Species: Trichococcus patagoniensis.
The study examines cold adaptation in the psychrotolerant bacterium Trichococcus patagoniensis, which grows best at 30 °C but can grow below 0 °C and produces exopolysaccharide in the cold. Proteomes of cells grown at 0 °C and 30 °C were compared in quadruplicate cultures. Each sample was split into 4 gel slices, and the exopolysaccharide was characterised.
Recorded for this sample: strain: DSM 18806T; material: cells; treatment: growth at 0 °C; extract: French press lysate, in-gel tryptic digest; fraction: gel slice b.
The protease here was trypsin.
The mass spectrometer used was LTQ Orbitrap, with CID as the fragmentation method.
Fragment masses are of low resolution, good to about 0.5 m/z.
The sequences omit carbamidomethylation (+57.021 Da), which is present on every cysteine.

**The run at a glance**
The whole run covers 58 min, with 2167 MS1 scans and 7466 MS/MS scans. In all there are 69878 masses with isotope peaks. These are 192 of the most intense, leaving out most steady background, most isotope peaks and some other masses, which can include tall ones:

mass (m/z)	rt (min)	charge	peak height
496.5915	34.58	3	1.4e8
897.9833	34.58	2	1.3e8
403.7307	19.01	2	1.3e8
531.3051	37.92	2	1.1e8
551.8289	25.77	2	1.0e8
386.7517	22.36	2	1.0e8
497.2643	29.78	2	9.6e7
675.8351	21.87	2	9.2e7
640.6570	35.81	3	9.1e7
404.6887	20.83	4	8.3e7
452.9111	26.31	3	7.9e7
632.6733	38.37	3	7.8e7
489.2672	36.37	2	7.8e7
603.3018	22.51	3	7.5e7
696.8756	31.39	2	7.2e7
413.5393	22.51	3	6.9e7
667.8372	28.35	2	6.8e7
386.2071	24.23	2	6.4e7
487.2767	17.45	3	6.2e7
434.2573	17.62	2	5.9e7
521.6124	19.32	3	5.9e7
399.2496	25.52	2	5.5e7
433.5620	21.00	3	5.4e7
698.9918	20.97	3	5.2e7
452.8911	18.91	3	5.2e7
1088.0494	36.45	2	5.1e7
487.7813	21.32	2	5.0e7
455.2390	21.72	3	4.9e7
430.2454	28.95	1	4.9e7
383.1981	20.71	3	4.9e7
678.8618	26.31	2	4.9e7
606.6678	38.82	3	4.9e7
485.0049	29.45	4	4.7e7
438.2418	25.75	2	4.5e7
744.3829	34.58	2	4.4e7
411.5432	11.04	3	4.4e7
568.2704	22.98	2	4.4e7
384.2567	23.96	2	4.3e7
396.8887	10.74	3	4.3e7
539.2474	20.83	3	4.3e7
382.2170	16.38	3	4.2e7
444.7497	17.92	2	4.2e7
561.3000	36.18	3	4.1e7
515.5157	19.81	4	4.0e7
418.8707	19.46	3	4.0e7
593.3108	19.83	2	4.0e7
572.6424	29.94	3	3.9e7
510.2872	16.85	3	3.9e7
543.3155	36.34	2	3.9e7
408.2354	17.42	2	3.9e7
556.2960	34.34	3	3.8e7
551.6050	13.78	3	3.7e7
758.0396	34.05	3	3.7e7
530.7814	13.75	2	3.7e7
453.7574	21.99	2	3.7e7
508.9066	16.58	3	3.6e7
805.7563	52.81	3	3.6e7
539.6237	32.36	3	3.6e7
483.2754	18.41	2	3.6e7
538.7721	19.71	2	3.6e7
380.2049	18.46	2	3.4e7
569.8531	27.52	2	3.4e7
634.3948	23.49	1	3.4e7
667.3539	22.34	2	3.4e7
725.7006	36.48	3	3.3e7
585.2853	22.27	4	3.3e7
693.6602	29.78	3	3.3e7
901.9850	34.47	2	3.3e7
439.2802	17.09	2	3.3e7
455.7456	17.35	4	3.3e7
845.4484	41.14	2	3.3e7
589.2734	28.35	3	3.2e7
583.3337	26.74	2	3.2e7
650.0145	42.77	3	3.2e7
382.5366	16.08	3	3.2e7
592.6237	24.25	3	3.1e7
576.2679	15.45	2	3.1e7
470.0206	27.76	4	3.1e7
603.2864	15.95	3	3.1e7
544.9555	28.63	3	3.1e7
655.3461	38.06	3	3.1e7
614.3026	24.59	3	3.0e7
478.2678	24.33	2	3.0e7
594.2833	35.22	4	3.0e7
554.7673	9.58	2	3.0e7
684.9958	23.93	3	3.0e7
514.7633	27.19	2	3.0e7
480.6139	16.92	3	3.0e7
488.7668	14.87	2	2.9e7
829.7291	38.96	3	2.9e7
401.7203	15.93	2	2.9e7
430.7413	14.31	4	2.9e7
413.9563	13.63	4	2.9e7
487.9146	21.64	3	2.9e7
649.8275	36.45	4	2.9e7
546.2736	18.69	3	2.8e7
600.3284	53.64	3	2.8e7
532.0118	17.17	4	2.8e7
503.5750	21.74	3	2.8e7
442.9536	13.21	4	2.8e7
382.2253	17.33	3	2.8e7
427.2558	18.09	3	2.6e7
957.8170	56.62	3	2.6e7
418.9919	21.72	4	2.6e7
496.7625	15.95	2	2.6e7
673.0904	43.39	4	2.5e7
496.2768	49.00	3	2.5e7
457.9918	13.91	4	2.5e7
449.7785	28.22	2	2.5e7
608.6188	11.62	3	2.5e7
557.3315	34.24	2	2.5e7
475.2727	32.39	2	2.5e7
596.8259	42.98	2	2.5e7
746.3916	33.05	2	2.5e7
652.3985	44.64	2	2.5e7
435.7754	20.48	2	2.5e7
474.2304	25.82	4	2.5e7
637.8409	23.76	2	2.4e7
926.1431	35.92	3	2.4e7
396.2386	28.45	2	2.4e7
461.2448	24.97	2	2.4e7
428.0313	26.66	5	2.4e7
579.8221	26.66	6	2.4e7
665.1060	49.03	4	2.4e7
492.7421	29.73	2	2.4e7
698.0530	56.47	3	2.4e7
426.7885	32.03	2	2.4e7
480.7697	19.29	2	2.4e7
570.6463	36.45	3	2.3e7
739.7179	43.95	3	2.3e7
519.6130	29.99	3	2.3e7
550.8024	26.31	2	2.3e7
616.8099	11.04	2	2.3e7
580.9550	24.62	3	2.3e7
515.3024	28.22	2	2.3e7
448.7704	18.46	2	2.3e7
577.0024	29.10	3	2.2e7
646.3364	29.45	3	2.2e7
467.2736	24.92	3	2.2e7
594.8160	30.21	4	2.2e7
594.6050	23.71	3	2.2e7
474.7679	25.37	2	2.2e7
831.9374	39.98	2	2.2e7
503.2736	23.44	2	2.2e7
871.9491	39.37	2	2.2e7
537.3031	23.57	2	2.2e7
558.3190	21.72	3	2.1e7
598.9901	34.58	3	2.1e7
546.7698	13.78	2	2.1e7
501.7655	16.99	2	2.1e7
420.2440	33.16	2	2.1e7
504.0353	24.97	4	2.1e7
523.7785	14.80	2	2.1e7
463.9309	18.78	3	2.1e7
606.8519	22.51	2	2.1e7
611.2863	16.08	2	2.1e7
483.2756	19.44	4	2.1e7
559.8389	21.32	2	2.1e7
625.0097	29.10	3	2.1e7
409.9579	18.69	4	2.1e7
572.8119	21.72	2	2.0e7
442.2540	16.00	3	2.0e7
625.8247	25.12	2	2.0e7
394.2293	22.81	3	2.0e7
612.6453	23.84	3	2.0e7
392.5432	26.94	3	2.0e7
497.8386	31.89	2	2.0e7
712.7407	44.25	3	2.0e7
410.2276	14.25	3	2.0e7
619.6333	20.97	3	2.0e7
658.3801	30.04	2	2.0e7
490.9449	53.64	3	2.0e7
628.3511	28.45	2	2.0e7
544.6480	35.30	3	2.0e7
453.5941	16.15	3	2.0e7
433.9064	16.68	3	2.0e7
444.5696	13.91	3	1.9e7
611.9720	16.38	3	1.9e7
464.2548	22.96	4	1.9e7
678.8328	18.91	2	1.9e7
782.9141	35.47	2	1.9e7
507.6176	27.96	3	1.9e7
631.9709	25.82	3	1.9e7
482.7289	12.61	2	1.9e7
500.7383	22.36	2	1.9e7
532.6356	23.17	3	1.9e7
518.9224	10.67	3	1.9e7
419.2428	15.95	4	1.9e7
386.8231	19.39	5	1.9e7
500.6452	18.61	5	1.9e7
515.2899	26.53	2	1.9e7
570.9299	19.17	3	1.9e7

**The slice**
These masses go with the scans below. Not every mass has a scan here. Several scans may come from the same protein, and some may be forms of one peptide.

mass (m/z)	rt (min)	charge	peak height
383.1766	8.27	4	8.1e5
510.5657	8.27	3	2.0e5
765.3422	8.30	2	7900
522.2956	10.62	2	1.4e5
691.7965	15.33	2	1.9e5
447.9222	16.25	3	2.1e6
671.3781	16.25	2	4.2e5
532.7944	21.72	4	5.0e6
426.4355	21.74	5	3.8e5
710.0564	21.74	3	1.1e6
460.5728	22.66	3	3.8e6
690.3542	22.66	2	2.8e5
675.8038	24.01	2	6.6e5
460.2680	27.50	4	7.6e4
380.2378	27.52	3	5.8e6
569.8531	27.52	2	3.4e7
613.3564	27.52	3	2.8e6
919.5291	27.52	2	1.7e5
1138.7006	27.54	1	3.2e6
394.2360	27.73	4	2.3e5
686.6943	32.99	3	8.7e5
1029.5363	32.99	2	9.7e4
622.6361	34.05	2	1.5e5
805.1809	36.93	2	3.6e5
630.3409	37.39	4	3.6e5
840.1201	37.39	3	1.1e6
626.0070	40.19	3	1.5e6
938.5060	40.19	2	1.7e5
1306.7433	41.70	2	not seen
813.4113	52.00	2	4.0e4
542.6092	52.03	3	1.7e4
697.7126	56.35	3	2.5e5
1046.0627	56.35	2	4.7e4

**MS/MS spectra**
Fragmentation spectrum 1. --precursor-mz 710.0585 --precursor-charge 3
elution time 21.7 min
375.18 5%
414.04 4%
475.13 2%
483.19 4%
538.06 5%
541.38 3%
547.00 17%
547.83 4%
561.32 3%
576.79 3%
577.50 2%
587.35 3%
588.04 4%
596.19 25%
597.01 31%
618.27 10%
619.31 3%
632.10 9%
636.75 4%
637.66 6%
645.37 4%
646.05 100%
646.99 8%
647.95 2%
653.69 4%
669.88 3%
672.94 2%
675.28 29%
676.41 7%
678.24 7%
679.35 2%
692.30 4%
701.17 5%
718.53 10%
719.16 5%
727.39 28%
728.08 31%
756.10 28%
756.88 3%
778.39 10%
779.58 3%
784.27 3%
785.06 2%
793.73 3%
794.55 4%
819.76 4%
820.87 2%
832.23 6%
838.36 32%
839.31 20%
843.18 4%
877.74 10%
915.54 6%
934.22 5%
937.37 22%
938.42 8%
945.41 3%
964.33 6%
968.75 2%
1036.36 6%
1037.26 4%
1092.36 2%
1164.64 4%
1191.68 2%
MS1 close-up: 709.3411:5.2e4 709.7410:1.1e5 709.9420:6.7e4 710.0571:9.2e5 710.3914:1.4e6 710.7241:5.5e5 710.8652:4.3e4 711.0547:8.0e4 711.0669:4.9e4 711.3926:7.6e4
Explained peaks:
- y3, 375.18
- y5, 561.32
- y6, 618.27
- y7, 675.28
- y8, 838.36
- y9, 937.37
- y11, 1164.64
- y12++, 632.10
- y17++, 915.54
- b7, 778.39
- b11, 1191.68
- b11++, 596.19
- b12++, 646.05
- b13++, 727.39
- b14++, 756.10
- b17++, 877.74
- b13-H2O++, 718.53
- b10++ or b16+++, 547.00
- y6 iso1, 619.31
- y7 iso1, 676.41
- b7 iso1, 779.58
- y8 iso1, 839.31
- y9 iso1, 938.42
Candidates, best first:
1. LGKDKHVSVQVVYGGADISR, probability 99%

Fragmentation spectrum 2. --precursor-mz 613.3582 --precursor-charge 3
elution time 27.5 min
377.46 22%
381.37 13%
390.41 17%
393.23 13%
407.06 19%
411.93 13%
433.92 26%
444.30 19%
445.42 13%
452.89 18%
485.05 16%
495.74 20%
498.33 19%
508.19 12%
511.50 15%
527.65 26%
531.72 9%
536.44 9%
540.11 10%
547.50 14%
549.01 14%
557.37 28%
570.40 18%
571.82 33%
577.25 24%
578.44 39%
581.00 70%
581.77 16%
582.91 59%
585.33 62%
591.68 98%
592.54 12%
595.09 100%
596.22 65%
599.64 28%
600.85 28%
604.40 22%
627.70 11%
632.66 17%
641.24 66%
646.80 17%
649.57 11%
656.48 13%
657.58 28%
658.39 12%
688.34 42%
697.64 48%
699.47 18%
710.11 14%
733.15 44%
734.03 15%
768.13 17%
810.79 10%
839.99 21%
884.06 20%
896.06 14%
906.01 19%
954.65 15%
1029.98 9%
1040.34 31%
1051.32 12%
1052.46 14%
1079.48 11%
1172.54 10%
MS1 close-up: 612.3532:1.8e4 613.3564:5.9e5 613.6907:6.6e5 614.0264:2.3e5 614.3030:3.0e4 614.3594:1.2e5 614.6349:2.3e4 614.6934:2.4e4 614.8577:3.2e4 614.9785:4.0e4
Explained peaks:
- b5, 571.82
- b8, 884.06
- b11++, 591.68
- b12++, 641.24
- b13++, 697.64
- b14++, 733.15
Candidates, best first:
1. INTENKAIQGIVIAPTR, probability 90%

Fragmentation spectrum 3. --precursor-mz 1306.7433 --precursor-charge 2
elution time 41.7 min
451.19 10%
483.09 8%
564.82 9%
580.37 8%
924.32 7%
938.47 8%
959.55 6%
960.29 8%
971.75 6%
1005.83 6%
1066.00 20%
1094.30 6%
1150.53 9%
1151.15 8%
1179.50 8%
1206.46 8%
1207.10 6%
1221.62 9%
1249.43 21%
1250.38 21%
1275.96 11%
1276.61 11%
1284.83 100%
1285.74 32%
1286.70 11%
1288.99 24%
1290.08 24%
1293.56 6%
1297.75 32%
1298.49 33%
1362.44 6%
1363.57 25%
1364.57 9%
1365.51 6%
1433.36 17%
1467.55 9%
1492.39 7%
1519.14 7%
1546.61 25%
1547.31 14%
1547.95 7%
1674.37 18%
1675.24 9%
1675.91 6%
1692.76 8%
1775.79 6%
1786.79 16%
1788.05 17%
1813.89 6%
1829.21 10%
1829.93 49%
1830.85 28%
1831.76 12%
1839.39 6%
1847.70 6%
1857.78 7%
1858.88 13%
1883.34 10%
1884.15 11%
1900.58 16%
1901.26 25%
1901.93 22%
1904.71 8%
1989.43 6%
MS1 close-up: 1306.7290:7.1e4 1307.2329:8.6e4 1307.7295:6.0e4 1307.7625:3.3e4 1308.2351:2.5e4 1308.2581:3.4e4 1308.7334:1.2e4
Explained peaks:
- y3, 451.19
- y7, 938.47
- y9, 1179.50
- y10, 1250.38
- y11, 1363.57
- y12, 1492.39
- y16++, 959.55
- y20++, 1150.53
- b5, 483.09
- b12, 1249.43
- b13, 1362.44
- b15, 1546.61
- b17, 1775.79
- precursor-H2O++, 1297.75
- precursor-NH3++, 1298.49
- y11 iso1, 1364.57
Candidates, best first:
1. AIQGIVIAPTRELAIQTQEELYR, probability 90%

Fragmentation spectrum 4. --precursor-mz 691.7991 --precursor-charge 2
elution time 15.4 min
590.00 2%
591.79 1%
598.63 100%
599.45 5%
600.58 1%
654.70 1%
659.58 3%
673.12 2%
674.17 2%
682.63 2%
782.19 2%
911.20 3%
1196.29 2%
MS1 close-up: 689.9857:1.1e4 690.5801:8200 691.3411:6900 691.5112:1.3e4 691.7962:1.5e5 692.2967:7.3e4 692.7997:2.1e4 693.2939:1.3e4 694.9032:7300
Explained peaks:
- y7, 911.20
- y10++, 598.63
Candidates, best first:
1. SVPGMENAQM(+15.99)M(+15.99)R, probability 75%
2. SVPGM(+15.99)ENAQM(+15.99)MR, probability 5%
3. SVPGM(+15.99)ENAQMM(+15.99)R, probability 5%

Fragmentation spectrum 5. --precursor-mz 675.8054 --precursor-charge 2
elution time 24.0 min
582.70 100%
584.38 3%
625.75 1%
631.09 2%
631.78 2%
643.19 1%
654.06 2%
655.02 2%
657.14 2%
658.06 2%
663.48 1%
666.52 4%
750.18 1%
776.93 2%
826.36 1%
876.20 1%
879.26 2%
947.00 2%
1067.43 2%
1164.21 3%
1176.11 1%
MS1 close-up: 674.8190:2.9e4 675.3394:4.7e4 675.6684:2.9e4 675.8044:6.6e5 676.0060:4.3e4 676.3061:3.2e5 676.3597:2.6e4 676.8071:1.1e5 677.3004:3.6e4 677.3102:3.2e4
Explained peaks:
- y9, 1067.43
- y10, 1164.21
- y10++, 582.70
- precursor-H2O++, 666.52
Candidates, best first:
1. SVPGMENAQMMR, probability 90%

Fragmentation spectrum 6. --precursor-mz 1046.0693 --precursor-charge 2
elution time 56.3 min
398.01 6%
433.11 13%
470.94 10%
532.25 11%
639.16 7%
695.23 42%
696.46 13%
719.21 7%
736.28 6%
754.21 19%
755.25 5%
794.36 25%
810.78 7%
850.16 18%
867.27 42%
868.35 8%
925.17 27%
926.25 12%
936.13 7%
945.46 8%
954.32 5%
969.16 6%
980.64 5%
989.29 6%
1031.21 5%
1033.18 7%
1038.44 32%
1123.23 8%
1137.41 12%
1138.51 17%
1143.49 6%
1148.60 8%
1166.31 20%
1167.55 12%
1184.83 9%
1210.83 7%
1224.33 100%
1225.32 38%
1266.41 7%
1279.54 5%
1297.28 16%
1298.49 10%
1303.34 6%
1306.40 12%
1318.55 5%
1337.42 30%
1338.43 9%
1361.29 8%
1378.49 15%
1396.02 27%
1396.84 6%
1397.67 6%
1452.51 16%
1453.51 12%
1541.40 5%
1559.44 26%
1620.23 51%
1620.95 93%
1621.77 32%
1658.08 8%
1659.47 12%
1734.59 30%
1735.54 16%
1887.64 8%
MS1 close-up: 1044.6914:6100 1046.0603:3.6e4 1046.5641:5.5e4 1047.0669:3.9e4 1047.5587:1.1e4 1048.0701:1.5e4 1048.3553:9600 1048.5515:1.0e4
Explained peaks:
- y4, 433.11
- y5, 532.25
- y6, 695.23
- y7, 794.36
- y8, 925.17
- y9, 1038.44
- y10, 1137.41
- y11, 1224.33
- y12, 1337.42
- y13, 1452.51
- y15, 1620.95
- y15++, 810.78
- y16, 1734.59
- y19++, 989.29
- b5, 470.94
- b7, 639.16
- b8, 754.21
- b9, 867.27
- b10, 954.32
- b12, 1166.31
- b13, 1297.28
- b15, 1559.44
- b18, 1887.64
- b8-H2O, 736.28
- b9-NH3, 850.16
- b10-H2O, 936.13
- b13-H2O, 1279.54
- b14-H2O, 1378.49
- b15-H2O, 1541.40
- b8 iso1, 755.25
- b9 iso1, 868.35
- y8 iso1, 926.25
- y11 iso1, 1225.32
- y12 iso1, 1338.43
- y13 iso1, 1453.51
- y15 iso1, 1621.77
- y16 iso1, 1735.54
Candidates, best first:
1. ISGVNPADISVLMVYVTQGK, probability 99%

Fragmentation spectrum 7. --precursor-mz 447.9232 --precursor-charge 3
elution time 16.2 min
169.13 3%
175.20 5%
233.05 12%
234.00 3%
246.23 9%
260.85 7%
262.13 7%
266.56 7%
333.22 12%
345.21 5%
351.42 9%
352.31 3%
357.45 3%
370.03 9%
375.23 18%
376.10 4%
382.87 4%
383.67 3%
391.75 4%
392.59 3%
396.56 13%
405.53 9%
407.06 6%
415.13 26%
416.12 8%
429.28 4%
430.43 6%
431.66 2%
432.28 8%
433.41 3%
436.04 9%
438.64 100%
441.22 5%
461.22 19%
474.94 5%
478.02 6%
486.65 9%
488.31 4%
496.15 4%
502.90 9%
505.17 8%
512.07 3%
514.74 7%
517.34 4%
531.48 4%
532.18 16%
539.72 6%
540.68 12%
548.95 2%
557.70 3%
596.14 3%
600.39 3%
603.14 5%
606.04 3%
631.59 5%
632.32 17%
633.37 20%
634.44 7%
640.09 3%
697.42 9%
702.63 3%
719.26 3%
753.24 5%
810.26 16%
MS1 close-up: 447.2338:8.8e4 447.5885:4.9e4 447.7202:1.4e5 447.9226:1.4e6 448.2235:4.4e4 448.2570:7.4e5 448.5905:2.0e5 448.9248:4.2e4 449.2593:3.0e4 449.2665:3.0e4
Explained peaks:
- y1, 175.20
- y2, 262.13
- y3, 333.22
- y4, 461.22
- y5, 532.18
- y8++, 438.64
- y9++, 486.65
- b3, 370.03
- b6, 697.42
- b7, 810.26
- b7++, 405.53
- b10++, 540.68
- b8-H2O++, 432.28
Candidates, best first:
1. KIQPETIAQASR, probability 99%

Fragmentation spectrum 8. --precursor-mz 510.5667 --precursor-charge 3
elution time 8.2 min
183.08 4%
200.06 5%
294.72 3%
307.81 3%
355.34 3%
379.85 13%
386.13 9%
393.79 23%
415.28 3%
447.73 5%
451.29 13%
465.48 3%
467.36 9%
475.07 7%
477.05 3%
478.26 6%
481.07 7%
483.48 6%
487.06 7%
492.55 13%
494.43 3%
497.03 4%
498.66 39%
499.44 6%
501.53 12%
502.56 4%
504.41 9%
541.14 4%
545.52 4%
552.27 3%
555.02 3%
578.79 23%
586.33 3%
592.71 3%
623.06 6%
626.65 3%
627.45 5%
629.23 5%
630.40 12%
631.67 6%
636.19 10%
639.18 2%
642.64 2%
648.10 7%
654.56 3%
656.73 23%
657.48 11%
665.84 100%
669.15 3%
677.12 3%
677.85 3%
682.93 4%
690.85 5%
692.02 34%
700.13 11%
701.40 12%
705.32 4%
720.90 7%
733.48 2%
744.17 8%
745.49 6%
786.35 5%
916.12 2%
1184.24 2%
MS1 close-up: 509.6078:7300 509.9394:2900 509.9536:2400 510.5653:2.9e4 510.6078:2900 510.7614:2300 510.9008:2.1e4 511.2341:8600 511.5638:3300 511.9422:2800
Explained peaks:
- y3, 415.28
- y4, 552.27
- y6, 786.35
- y6++, 393.79
- y7++, 451.29
- y10++, 630.40
- y11++, 665.84
- b2, 200.06
- b4, 386.13
- b6, 629.23
- b7, 744.17
- b12++, 692.02
- y11-H2O++, 656.73
- b2-NH3, 183.08
Candidates, best first:
1. AQADKDDYAHHMK, probability 99%

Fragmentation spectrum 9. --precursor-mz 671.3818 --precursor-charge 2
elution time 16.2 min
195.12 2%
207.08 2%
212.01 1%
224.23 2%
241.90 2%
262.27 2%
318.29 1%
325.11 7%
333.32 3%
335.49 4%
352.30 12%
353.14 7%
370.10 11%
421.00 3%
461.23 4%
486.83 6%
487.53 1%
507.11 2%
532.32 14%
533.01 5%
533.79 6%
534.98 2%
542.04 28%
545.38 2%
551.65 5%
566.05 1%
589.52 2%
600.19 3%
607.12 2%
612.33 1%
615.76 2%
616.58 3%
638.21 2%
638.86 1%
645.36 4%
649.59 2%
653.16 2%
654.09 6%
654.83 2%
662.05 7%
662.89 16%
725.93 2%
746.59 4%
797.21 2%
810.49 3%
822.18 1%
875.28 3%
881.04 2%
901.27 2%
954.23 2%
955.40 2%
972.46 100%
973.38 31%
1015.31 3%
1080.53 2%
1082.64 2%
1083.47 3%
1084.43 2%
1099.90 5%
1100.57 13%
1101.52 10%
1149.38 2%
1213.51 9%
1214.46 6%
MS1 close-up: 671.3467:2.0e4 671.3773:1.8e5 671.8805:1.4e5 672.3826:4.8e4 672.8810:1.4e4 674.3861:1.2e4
Same neutral mass as scan 7, at another charge and at about the same time. The peaks in common include scan 7's b3, b7, y3, y4, y5 and y9++.
Explained peaks:
- y3, 333.32
- y4, 461.23
- y5, 532.32
- y6, 645.36
- y9, 972.46
- y9++, 486.83
- y10, 1100.57
- y11, 1213.51
- b3, 370.10
- b7, 810.49
- b10, 1080.53
- y10-H2O, 1082.64
- y10-NH3, 1083.47
- y10-H2O++, 542.04
- b3-H2O, 352.30
- y9 iso1, 973.38
- y10-NH3 iso1, 1084.43
- y10 iso1, 1101.52
- y11 iso1, 1214.46
Candidates, best first:
1. KIQPETIAQASR, probability 99%

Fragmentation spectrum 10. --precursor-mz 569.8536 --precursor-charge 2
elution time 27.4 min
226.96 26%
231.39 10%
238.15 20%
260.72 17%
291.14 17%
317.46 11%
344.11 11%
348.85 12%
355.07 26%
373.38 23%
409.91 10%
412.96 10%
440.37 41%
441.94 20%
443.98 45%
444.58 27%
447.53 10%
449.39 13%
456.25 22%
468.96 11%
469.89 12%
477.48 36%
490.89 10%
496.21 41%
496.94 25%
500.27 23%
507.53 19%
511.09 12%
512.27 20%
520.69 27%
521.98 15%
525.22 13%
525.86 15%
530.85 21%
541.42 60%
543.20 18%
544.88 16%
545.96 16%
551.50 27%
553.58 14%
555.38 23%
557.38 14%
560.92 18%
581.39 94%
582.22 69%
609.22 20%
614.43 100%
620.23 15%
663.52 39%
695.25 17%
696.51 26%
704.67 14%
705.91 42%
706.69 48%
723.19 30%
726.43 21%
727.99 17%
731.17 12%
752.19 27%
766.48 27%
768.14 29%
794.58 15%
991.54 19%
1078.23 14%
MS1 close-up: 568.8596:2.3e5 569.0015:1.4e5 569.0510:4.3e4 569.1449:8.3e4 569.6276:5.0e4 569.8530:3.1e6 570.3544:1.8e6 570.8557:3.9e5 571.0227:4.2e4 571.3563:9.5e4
Explained peaks:
- y3, 373.38
- y4, 443.98
- y5, 557.38
- b7, 695.25
- b8, 766.48
- precursor-H2O++, 560.92
Candidates, best first:
1. AIQGIVIAPTR, probability 85%
2. other, probability 15%

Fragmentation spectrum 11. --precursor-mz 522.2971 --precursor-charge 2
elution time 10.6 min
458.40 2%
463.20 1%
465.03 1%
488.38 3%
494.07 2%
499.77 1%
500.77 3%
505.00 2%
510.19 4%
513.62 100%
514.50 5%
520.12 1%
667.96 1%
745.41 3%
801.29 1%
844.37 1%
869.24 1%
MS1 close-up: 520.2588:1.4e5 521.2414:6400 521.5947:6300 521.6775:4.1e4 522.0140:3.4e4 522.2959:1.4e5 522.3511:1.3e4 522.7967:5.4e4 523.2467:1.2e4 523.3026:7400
Explained peaks:
- y4, 488.38
- y6, 745.41
- precursor-H2O++, 513.62
Candidates, best first:
1. QAVEKEIAR, probability 99%

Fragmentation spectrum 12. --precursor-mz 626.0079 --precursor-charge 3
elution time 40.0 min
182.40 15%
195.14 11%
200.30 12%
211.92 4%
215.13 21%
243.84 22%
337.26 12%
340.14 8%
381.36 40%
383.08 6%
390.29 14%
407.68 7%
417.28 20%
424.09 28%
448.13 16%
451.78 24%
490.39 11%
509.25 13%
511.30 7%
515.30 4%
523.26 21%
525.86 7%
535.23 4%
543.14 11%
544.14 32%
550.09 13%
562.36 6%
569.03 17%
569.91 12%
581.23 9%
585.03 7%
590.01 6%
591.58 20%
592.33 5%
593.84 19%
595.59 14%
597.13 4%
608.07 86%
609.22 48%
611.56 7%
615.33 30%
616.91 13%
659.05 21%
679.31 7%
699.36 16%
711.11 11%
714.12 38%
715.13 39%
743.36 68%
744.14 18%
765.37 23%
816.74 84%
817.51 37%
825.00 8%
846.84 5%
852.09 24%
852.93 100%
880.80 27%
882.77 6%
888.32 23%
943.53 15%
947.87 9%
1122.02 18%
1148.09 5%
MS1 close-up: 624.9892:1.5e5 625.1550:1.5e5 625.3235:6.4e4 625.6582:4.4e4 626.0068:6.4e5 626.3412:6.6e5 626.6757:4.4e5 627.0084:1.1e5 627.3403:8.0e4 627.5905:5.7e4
Explained peaks:
- y3, 390.29
- y9++, 544.14
- y12++, 715.13
- y13++, 743.36
- y14++, 816.74
- y15++, 852.93
- y15+++, 569.03
- y16++, 888.32
- y16+++, 592.33
- b5, 448.13
- b9++, 451.78
- y9-H2O++, 535.23
Candidates, best first:
1. TAAFGLPMLQKINTENK, probability 99%

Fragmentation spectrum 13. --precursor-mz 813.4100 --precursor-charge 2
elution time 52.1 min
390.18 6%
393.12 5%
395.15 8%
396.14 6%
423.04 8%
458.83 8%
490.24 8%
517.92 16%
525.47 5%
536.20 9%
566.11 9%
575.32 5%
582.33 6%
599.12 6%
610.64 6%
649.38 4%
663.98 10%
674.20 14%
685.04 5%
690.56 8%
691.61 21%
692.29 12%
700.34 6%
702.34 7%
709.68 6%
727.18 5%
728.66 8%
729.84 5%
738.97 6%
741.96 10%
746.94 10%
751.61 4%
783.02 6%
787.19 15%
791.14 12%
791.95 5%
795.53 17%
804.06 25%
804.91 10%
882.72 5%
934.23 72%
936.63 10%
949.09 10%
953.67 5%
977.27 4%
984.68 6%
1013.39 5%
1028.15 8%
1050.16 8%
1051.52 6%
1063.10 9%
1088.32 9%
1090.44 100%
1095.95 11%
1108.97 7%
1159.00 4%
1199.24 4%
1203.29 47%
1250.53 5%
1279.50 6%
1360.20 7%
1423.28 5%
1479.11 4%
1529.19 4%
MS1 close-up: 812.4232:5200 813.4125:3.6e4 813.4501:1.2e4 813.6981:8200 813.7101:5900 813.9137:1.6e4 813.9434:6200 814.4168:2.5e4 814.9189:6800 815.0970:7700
Explained peaks:
- y6, 690.56
- y8, 934.23
- y10, 1090.44
- y11, 1203.29
- b4, 423.04
- b5, 536.20
- b7, 692.29
- b9, 936.63
- b10, 1051.52
- b12, 1279.50
- y8-H2O++, 458.83
- b7-H2O, 674.20
- a4, 395.15
Candidates, best first:
1. SDGYIGVMIDDLVTK, probability 99%

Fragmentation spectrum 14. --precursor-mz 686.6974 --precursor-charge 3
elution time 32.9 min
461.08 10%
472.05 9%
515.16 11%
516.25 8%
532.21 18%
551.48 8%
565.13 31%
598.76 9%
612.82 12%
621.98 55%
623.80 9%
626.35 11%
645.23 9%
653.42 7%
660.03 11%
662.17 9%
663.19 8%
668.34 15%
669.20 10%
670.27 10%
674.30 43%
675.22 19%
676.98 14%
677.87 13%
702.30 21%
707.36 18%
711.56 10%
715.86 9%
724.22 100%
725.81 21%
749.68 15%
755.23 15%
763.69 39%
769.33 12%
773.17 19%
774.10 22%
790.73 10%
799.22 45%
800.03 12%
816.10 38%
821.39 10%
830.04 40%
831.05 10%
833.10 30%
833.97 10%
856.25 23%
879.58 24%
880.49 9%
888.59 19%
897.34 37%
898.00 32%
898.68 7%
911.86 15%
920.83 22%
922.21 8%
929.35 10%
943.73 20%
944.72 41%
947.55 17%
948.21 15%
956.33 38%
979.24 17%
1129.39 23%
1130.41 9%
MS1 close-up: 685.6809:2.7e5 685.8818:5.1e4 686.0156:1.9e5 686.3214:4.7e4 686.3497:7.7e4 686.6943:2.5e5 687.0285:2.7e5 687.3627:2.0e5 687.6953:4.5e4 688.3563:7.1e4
Explained peaks:
- y4, 461.08
- y5, 532.21
- y6, 645.23
- y7, 702.30
- y8, 816.10
- y9, 929.35
- b10, 1129.39
- b10++, 565.13
- b11++, 621.98
- b13++, 707.36
- b14++, 763.69
- b15++, 799.22
- b17++, 920.83
- b18++, 956.33
- y5-NH3, 515.16
- b10 iso1, 1130.41
Candidates, best first:
1. RIPANIDYDAINGIANEAK, probability 99%

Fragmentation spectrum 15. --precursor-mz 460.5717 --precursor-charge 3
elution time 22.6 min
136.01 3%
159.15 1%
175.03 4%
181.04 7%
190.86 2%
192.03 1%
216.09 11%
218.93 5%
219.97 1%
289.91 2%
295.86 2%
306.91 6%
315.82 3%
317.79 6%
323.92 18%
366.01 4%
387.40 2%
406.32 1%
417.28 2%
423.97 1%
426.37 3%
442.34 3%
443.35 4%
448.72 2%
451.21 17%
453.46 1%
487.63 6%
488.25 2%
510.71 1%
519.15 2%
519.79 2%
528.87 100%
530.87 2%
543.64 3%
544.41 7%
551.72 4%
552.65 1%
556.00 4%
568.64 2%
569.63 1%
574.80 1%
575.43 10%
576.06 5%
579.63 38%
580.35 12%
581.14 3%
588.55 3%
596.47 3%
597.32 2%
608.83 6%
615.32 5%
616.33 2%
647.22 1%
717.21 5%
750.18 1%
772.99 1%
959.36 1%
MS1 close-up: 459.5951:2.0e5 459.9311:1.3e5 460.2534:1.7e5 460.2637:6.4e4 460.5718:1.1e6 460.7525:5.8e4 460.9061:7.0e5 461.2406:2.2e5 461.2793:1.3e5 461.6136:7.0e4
Explained peaks:
- y1, 175.03
- y5++, 315.82
- y9++, 528.87
- y10++, 608.83
- b2, 323.92
- b8-H2O++, 488.25
Candidates, best first:
1. YCPSIEDKIVR, probability 99%

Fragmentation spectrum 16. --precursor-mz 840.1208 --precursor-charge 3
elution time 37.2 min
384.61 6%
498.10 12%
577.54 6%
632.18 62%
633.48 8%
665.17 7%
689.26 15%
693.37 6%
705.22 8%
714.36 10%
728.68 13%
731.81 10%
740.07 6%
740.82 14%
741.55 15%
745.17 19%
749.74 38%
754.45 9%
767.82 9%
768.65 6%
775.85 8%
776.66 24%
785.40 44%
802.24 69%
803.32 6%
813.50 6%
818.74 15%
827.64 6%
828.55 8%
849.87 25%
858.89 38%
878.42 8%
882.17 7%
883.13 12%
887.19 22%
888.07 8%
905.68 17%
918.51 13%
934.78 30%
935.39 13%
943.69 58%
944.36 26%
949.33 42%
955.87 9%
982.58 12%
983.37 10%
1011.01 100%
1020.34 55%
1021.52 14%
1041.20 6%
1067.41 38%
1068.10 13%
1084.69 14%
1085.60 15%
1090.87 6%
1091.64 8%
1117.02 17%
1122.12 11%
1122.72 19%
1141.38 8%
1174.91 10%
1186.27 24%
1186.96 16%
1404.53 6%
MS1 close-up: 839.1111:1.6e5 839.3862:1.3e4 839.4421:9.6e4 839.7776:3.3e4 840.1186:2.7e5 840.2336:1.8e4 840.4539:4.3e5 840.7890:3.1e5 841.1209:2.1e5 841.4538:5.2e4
Explained peaks:
- y5, 632.18
- y6, 745.17
- y7, 802.24
- y8, 949.33
- y9, 1020.34
- y13++, 689.26
- y14++, 740.07
- y16++, 818.74
- y17++, 883.13
- y18++, 918.51
- y19++, 982.58
- y20++, 1011.01
- y21++, 1067.41
- y22++, 1117.02
- y23++, 1174.91
- b5, 498.10
- b9, 882.17
- b12, 1141.38
- b15++, 714.36
- b16++, 749.74
- b17++, 785.40
- b18++, 858.89
- b19++, 887.19
- b20++, 943.69
- b23++, 1122.72
- b24++, 1186.96
- b7-H2O, 665.17
- b15-H2O++, 705.22
- b16-H2O++, 740.82
- b18-H2O++, 849.87
- b19-H2O++, 878.42
- b20-H2O++, 934.78
- y7 iso1, 803.32
- y9 iso1, 1021.52
Candidates, best first:
1. GLDVIGQAQTGTGKTAAFGLPM(+15.99)LQK, probability 99%

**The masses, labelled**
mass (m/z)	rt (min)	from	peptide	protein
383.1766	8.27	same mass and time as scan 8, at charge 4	AQADKDDYAHHMK	mnmG
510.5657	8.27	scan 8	AQADKDDYAHHMK	mnmG
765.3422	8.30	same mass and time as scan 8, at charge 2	AQADKDDYAHHMK	mnmG
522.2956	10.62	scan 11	QAVEKEIAR	mnmG
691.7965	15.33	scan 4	SVPGMENAQM(+15.99)M(+15.99)R (site uncertain)	mnmG
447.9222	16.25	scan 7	KIQPETIAQASR	mnmG
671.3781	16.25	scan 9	KIQPETIAQASR	mnmG
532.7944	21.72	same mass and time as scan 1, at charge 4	LGKDKHVSVQVVYGGADISR	cshA
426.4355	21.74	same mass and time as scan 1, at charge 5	LGKDKHVSVQVVYGGADISR	cshA
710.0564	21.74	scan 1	LGKDKHVSVQVVYGGADISR	cshA
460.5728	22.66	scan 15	YCPSIEDKIVR	mnmG
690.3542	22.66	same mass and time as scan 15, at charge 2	YCPSIEDKIVR	mnmG
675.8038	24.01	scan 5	SVPGMENAQMMR	mnmG
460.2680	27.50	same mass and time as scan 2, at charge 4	INTENKAIQGIVIAPTR	cshA
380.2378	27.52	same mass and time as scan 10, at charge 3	AIQGIVIAPTR	cshA
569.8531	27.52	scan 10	AIQGIVIAPTR	cshA
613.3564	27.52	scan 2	INTENKAIQGIVIAPTR	cshA
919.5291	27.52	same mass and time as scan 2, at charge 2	INTENKAIQGIVIAPTR	cshA
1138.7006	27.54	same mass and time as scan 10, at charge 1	AIQGIVIAPTR	cshA
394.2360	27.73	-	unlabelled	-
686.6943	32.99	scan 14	RIPANIDYDAINGIANEAK	mnmG
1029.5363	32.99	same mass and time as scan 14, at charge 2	RIPANIDYDAINGIANEAK	mnmG
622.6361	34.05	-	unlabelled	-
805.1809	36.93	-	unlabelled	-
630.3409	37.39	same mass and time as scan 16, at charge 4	GLDVIGQAQTGTGKTAAFGLPM(+15.99)LQK	cshA
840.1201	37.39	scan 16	GLDVIGQAQTGTGKTAAFGLPM(+15.99)LQK	cshA
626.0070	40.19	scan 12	TAAFGLPMLQKINTENK	cshA
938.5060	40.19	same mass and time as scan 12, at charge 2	TAAFGLPMLQKINTENK	cshA
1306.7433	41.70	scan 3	AIQGIVIAPTRELAIQTQEELYR	cshA
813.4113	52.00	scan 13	SDGYIGVMIDDLVTK	mnmG
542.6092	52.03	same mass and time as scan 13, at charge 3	SDGYIGVMIDDLVTK	mnmG
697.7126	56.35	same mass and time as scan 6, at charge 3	ISGVNPADISVLMVYVTQGK	mnmG
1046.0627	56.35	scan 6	ISGVNPADISVLMVYVTQGK	mnmG

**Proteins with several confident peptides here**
- Scans 1, 2, 3, 10, 12 and 16: 6 peptides of DEAD-box ATP-dependent RNA helicase CshA (cshA, A0A2T5IF61). These scans cover residues 38-111 of its 524 residues.
- Scans 4, 5, 6, 7, 8, 9, 11, 13, 14 and 15: 8 peptides of tRNA uridine 5-carboxymethylaminomethyl modification enzyme MnmG (mnmG, A0A2T5IIG2). These scans cover residues 99-111, 279-289, 330-341, 409-423, 474-482, 571-589 and 594-625 of its 631 residues.